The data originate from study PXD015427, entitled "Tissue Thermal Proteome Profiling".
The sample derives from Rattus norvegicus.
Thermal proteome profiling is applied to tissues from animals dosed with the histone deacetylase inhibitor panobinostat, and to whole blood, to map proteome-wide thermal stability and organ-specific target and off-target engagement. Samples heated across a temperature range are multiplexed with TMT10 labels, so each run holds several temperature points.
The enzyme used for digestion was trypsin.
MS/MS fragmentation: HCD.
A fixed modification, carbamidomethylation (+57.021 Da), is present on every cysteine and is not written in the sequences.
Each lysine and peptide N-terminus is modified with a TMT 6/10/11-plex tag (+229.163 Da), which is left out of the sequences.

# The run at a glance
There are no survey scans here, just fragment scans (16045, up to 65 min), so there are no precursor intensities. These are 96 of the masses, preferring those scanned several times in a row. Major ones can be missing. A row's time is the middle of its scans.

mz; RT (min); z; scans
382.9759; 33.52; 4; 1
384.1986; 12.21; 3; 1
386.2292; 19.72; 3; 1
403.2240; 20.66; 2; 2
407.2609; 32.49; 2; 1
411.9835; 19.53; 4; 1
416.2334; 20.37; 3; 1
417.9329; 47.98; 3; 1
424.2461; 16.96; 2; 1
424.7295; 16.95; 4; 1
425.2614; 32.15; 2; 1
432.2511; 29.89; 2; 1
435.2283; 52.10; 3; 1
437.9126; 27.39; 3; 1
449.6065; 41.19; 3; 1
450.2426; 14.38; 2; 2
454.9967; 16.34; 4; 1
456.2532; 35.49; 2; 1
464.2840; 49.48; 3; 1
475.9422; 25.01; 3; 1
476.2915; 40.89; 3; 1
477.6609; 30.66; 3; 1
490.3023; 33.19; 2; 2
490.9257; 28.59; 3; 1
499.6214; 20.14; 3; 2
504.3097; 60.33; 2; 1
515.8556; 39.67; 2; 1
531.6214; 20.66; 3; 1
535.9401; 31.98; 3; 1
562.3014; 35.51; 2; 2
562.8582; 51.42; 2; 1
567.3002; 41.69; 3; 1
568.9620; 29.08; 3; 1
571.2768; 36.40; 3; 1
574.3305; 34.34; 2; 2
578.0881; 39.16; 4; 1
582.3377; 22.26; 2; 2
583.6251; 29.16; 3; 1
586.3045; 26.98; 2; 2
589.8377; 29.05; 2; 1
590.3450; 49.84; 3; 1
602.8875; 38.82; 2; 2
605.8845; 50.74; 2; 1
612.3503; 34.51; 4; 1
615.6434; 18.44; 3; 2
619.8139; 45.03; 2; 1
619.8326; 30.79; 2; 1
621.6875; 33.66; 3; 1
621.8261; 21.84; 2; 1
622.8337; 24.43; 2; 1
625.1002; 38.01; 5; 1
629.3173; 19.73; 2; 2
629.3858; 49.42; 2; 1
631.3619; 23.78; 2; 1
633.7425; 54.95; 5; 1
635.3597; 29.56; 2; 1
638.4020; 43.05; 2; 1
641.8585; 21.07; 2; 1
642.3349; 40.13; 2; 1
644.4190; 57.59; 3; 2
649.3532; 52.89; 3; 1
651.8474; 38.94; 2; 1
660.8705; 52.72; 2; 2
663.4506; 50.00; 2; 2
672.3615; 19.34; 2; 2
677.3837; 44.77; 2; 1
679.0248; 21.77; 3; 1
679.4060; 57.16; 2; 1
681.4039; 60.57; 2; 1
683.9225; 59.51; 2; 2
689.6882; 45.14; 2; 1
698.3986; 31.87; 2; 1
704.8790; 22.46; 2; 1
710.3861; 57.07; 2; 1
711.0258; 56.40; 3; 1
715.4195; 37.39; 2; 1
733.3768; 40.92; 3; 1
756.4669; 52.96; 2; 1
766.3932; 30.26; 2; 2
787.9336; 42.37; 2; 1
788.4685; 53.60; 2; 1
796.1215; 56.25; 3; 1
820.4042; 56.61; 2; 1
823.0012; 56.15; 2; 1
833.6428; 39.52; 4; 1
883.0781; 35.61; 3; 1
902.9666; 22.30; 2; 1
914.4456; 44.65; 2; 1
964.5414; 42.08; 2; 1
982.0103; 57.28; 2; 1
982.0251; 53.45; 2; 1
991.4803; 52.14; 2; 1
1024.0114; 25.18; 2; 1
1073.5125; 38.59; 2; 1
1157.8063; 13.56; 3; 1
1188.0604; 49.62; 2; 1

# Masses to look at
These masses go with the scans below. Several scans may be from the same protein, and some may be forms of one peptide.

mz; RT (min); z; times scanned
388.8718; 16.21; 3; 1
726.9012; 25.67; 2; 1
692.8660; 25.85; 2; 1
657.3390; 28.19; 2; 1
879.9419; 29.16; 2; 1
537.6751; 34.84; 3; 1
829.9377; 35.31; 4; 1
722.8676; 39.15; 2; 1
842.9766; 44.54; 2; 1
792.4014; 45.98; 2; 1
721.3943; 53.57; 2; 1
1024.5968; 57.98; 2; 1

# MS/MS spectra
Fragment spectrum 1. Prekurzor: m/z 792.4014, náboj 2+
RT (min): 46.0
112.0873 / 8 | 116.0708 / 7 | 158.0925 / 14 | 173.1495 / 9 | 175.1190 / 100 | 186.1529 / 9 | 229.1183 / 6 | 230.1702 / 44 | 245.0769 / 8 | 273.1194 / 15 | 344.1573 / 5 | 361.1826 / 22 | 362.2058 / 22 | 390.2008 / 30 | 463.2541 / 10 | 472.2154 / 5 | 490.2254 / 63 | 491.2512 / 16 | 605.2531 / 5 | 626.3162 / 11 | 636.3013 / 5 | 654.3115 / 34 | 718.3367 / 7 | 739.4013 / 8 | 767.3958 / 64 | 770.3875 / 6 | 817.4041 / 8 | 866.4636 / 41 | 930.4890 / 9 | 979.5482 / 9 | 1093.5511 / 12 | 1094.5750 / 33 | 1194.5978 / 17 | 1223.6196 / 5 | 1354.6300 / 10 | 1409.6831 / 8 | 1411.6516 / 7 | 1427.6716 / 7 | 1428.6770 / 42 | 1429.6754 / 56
Interpreted peaks: 175.1190 = y(1), 361.1826 = y(3), 490.2254 = y(4), 605.2531 = y(5), 718.3367 = y(6), 817.4041 = y(7), 930.4890 = y(8), 1093.5511 = y(9), 1194.5978 = y(10), 390.2008 = b(1), 491.2512 = b(2), 654.3115 = b(3), 767.3958 = b(4), 866.4636 = b(5), 979.5482 = b(6), 1094.5750 = b(7), 1223.6196 = b(8), 1409.6831 = b(10), 158.0925 = y(1)-NH3, 273.1194 = y(2)-NH3, 344.1573 = y(3)-NH3, 472.2154 = y(4)-H2O, 636.3013 = b(3)-H2O, 362.2058 = a(1), 463.2541 = a(2), 626.3162 = a(3), 739.4013 = a(4), 229.1183 = internal-LD, 245.0769 = internal-DE, 112.0873 = immonium R-NH3, 230.1702 = intact tag
Possible sequences:
1. CTYLVLDEADR - high, 99%

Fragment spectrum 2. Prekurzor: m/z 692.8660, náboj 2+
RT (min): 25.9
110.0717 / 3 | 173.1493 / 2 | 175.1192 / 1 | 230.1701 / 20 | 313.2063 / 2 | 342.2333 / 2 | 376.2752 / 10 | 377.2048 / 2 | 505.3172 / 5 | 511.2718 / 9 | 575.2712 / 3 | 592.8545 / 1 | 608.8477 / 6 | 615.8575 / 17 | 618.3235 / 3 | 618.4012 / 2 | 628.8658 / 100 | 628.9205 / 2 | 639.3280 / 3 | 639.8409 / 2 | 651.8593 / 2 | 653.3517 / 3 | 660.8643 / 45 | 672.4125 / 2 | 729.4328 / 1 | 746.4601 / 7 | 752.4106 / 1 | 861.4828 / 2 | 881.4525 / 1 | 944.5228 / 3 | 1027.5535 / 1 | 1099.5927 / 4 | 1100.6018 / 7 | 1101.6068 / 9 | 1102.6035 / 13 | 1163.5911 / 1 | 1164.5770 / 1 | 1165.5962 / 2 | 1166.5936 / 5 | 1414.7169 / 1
Interpreted peaks: 376.2752 = y(1), 505.3172 = y(2), 618.4012 = y(3), 746.4601 = y(4), 861.4828 = y(5), 377.2048 = b(1), 729.4328 = y(4)-NH3, 944.5228 = y(6)-CH4SO, 575.2712 = b(3)-CH4SO, 660.8643 = parent-CH4SO++, 230.1701 = intact tag
Possible sequences:
1. M(ox)M(ox)DQIEK - fairly high, 90%

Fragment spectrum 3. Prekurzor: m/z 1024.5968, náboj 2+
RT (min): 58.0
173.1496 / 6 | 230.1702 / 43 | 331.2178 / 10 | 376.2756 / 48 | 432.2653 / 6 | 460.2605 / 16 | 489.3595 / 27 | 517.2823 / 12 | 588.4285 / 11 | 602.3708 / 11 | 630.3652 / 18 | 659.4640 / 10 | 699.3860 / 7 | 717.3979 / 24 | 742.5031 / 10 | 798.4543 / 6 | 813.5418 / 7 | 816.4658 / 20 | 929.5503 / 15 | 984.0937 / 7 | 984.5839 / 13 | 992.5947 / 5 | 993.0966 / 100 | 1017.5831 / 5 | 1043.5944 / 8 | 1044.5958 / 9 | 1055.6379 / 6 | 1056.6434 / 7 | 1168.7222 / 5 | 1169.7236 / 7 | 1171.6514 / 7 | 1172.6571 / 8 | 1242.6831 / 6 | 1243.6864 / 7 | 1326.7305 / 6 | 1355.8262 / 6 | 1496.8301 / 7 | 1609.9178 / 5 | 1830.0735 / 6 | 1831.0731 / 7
Interpreted peaks: 376.2756 = y(1), 489.3595 = y(2), 588.4285 = y(3), 659.4640 = y(4), 331.2178 = b(1), 460.2605 = b(2), 517.2823 = b(3), 630.3652 = b(4), 717.3979 = b(5), 816.4658 = b(6), 929.5503 = b(7), 1043.5944 = b(8), 1171.6514 = b(9), 1242.6831 = b(10), 742.5031 = y(5)-CH4SO, 813.5418 = y(6)-CH4SO, 1055.6379 = y(8)-CH4SO, 1168.7222 = y(9)-CH4SO, 699.3860 = b(5)-H2O, 798.4543 = b(6)-H2O, 432.2653 = a(2), 602.3708 = a(4), 992.5947 = parent-CH4SO++, 230.1702 = intact tag, 1044.5958 = b(8) isotope, 1056.6434 = y(8)-CH4SO isotope, 1169.7236 = y(9)-CH4SO isotope, 1172.6571 = b(9) isotope, 1243.6864 = b(10) isotope
Possible sequences:
1. TEGLSVLNQAM(ox)AVIK - high, 99%

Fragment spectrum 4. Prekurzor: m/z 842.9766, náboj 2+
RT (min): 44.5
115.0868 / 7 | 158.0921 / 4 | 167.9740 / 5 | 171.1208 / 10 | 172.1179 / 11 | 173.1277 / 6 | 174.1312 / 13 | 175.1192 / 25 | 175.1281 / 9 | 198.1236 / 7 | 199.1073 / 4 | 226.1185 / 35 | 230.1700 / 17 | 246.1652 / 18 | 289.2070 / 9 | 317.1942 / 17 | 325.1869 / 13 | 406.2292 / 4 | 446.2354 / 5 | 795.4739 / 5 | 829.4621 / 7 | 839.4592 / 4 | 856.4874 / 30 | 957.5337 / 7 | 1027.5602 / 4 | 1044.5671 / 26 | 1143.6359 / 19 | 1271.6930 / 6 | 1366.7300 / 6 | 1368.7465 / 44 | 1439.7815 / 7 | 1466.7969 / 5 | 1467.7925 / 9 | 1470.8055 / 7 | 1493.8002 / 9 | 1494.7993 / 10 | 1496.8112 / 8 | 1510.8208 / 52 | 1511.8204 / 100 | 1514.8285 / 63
Interpreted peaks: none
Possible sequences: not identified

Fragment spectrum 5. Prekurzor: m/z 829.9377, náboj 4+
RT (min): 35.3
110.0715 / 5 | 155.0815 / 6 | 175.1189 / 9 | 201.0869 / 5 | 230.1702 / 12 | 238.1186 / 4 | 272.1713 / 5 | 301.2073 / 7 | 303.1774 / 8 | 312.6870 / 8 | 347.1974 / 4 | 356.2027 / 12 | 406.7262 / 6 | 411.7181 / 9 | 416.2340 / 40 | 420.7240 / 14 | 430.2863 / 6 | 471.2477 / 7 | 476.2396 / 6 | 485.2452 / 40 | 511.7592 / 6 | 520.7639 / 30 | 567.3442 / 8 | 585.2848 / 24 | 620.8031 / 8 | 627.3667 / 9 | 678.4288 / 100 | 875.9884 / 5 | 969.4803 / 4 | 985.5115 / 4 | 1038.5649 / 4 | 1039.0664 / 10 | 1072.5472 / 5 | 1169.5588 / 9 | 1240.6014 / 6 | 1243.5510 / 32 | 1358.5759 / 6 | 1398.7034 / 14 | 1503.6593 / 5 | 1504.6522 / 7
Interpreted peaks: 175.1189 = y(1), 272.1713 = y(2), 678.4288 = y(6), 1038.5649 = y(19)++, 430.2863 = b(2), 567.3442 = b(3), 312.6870 = b(4)++, 356.2027 = b(5)++, 420.7240 = b(6)++, 969.4803 = b(7), 485.2452 = b(7)++, 520.7639 = b(8)++, 1169.5588 = b(9), 585.2848 = b(9)++, 1240.6014 = b(10), 620.8031 = b(10)++, 347.1974 = b(5)-H2O++, 411.7181 = b(6)-H2O++, 476.2396 = b(7)-H2O++, 511.7592 = b(8)-H2O++, 155.0815 = internal-PG, 201.0869 = internal-EA, 627.3667 = internal-GPKD, 110.0715 = immonium H, 230.1702 = intact tag, 1039.0664 = y(19)++ isotope
Possible sequences:
1. VTHGSEEAEAPGTASSAAEGPKDPPVLPR at M+1 - fairly high, 90%

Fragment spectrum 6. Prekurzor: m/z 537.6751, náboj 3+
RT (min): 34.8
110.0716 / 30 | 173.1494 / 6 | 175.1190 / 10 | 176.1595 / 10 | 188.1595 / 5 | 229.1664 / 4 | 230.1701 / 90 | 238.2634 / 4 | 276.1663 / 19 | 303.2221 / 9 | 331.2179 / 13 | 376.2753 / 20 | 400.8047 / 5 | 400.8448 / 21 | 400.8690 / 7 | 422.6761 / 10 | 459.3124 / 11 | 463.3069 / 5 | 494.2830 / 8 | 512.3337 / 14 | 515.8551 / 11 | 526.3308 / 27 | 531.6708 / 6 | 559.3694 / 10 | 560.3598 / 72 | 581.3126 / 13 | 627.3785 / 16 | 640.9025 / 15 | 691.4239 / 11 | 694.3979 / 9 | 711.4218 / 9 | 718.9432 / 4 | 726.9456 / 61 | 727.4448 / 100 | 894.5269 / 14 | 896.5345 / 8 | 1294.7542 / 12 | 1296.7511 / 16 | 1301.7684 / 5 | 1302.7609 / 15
Interpreted peaks: 376.2753 = y(1), 463.3069 = y(2), 560.3598 = y(3), 459.3124 = y(4)++, 515.8551 = y(5)++, 559.3694 = y(6)++, 640.9025 = y(7)++, 331.2179 = b(1), 494.2830 = b(2), 581.3126 = b(3), 694.3979 = b(4), 526.3308 = b(5)++, 303.2221 = a(1), 531.6708 = parent-H2O+++, 230.1701 = intact tag
Possible sequences:
1. TYSLKPSK - high, 99%

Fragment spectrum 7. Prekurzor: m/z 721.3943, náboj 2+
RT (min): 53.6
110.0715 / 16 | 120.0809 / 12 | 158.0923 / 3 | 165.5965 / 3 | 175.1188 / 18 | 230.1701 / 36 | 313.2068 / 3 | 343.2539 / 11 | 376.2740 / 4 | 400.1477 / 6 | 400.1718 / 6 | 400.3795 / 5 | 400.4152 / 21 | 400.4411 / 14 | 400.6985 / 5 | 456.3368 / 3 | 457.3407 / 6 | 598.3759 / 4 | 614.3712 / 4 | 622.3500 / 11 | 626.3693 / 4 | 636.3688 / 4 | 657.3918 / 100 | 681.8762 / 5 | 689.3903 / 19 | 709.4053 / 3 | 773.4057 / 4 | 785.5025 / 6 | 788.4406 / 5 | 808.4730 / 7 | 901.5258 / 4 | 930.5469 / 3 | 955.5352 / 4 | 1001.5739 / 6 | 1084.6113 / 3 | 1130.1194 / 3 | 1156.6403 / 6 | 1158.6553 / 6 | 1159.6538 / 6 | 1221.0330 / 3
Interpreted peaks: none
Possible sequences: no peptide assigned

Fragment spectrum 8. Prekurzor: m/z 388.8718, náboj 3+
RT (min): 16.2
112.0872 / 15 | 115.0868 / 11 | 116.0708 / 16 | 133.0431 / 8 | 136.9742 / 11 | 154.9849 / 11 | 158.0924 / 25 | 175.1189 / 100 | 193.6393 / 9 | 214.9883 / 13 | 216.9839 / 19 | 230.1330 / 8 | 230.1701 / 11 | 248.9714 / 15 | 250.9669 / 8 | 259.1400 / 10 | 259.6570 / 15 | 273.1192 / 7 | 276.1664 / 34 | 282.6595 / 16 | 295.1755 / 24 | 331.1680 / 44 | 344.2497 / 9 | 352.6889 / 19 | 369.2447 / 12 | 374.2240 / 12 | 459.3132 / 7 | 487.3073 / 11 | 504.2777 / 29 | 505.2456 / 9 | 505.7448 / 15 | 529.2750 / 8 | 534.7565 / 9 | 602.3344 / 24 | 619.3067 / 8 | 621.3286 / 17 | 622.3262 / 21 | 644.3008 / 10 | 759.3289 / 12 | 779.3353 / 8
Interpreted peaks: 175.1189 = y(1), 276.1664 = y(2), 504.2777 = y(4), 619.3067 = y(5), 779.3353 = y(6), 193.6393 = b(1)++, 331.1680 = b(3)++, 158.0924 = y(1)-NH3, 259.1400 = y(2)-NH3, 529.2750 = b(2)-NH3, 644.3008 = b(3)-NH3, 759.3289 = b(4)-NH3, 112.0872 = immonium R-NH3, 133.0431 = immonium C(cam), 230.1701 = intact tag
Possible sequences:
1. RCDDLTR - fairly high, 95%

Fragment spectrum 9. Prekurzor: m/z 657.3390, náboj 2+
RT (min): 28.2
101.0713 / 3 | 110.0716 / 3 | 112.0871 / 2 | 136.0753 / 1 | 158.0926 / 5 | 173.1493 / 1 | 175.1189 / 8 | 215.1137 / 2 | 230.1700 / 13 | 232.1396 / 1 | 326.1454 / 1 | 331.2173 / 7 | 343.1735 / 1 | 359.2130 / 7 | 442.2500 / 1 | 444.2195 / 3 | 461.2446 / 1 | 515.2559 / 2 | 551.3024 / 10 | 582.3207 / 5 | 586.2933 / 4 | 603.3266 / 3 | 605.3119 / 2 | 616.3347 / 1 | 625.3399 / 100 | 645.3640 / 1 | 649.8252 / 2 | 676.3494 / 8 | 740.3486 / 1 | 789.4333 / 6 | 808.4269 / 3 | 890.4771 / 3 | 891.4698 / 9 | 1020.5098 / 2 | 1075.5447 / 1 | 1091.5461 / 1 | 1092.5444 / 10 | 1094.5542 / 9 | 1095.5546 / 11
Interpreted peaks: 175.1189 = y(1), 232.1396 = y(2), 461.2446 = y(4), 645.3640 = y(6), 808.4269 = y(7), 359.2130 = b(1), 740.3486 = b(4), 158.0926 = y(1)-NH3, 215.1137 = y(2)-NH3, 343.1735 = y(3)-NH3, 444.2195 = y(4)-NH3, 891.4698 = y(8)-CH4SO, 442.2500 = b(2)-CH4SO, 605.3119 = b(3)-CH4SO, 676.3494 = b(4)-CH4SO, 789.4333 = b(5)-CH4SO, 890.4771 = b(6)-CH4SO, 331.2173 = a(1), 625.3399 = parent-CH4SO++, 101.0713 = immonium Q, 112.0871 = immonium R-NH3, 136.0753 = immonium Y, 230.1700 = intact tag
Possible sequences:
1. EM(ox)YALTQGR - high, 99%

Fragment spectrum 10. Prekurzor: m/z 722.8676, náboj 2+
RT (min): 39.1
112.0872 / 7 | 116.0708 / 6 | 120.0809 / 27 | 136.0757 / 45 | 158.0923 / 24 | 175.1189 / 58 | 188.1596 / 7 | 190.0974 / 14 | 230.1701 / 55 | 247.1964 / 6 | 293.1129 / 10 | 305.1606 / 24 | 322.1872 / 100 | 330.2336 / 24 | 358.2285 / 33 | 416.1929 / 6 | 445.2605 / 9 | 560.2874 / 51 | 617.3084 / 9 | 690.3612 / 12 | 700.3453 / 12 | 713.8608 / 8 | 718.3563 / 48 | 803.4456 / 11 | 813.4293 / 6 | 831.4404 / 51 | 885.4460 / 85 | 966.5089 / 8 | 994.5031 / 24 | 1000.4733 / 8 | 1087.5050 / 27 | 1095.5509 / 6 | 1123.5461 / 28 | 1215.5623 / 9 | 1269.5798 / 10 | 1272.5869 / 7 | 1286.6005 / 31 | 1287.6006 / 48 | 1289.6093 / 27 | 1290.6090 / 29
Interpreted peaks: 175.1189 = y(1), 322.1872 = y(2), 885.4460 = y(7), 1000.4733 = y(8), 1087.5050 = y(9), 358.2285 = b(1), 445.2605 = b(2), 560.2874 = b(3), 617.3084 = b(4), 718.3563 = b(5), 831.4404 = b(6), 994.5031 = b(7), 1123.5461 = b(8), 158.0923 = y(1)-NH3, 305.1606 = y(2)-NH3, 700.3453 = b(5)-H2O, 813.4293 = b(6)-H2O, 330.2336 = a(1), 690.3612 = a(5), 803.4456 = a(6), 966.5089 = a(7), 1095.5509 = a(8), 713.8608 = parent-H2O++, 293.1129 = internal-YE, 112.0872 = immonium R-NH3, 120.0809 = immonium F, 136.0757 = immonium Y, 230.1701 = intact tag
Possible sequences:
1. QSDGTLYEFR - high, 99%

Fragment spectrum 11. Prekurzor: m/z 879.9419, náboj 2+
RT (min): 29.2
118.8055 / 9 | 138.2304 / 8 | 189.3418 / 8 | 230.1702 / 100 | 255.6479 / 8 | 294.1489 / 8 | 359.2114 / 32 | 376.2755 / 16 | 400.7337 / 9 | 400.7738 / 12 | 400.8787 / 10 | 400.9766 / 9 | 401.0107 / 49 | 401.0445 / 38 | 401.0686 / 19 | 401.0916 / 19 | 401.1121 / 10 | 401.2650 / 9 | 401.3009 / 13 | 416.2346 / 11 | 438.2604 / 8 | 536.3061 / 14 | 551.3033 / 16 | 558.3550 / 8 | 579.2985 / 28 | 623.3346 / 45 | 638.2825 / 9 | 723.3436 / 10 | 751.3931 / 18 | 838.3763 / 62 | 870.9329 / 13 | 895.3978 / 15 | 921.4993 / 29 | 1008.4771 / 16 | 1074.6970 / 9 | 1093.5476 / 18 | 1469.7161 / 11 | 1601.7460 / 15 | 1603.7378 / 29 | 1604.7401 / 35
Interpreted peaks: 376.2755 = y(1), 536.3061 = y(2), 623.3346 = y(3), 751.3931 = y(4), 921.4993 = y(6), 1093.5476 = y(8), 359.2114 = b(1), 416.2346 = b(2), 579.2985 = b(3), 723.3436 = b(5), 838.3763 = b(6), 895.3978 = b(7), 1008.4771 = b(8), 551.3033 = a(3), 870.9329 = parent-H2O++, 230.1702 = intact tag
Possible sequences:
1. EGYSGDGIQSCK - high, 99%

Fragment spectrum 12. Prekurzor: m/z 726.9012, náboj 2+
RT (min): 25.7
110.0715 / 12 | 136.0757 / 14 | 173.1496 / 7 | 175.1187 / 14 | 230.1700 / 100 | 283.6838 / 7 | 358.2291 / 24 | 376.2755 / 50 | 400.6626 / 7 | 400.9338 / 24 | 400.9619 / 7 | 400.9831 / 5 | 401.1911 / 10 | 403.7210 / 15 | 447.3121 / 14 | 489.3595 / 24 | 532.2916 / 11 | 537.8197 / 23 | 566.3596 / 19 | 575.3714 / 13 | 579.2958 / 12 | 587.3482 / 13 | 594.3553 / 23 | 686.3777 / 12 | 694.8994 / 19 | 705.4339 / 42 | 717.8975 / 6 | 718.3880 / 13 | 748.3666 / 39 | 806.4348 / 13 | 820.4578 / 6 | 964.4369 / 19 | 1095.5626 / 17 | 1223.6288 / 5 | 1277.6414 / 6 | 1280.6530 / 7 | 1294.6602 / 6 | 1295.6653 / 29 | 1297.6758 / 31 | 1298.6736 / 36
Interpreted peaks: 376.2755 = y(1), 489.3595 = y(2), 705.4339 = y(4), 820.4578 = y(5), 1095.5626 = y(8), 358.2291 = b(1), 532.2916 = b(3), 748.3666 = b(5), 964.4369 = b(7), 717.8975 = parent-H2O++, 718.3880 = parent-NH3++, 230.1700 = intact tag
Possible sequences:
1. QSSTDSELK - high, 99%

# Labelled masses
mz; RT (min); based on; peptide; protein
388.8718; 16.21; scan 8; RCDDLTR; Ddx17
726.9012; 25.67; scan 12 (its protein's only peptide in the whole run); QSSTDSELK; R3hdm2 (rests on one peptide)
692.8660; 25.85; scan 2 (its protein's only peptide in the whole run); M(ox)M(ox)DQIEK; Rabgef1 (rests on one peptide)
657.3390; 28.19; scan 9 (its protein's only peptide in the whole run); EM(ox)YALTQGR; Dhodh (rests on one peptide)
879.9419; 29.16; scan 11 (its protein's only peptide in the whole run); EGYSGDGIQSCK; Stab1 (rests on one peptide)
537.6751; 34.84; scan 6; TYSLKPSK; Nipsnap3b
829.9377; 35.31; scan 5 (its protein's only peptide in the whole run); VTHGSEEAEAPGTASSAAEGPKDPPVLPR at M+1; Nudcd3 (rests on one peptide)
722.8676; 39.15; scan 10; QSDGTLYEFR; Nipsnap3b
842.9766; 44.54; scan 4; unknown; -
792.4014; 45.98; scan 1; CTYLVLDEADR; Ddx17
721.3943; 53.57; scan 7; unknown; -
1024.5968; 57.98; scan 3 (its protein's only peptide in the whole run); TEGLSVLNQAM(ox)AVIK; Eif2s1 (rests on one peptide)

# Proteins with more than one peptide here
- Scans 1 and 8: 2 peptides of RNA helicase (Ddx17, A6HSS3). These scans cover residues 240-250 and 351-357 of its 652 residues.
- Scans 6 and 10: 2 peptides of Nipsnap homolog 3A (C. elegans) (Nipsnap3b, A0A8I6G695). These scans cover residues 60-77 of its 276 residues.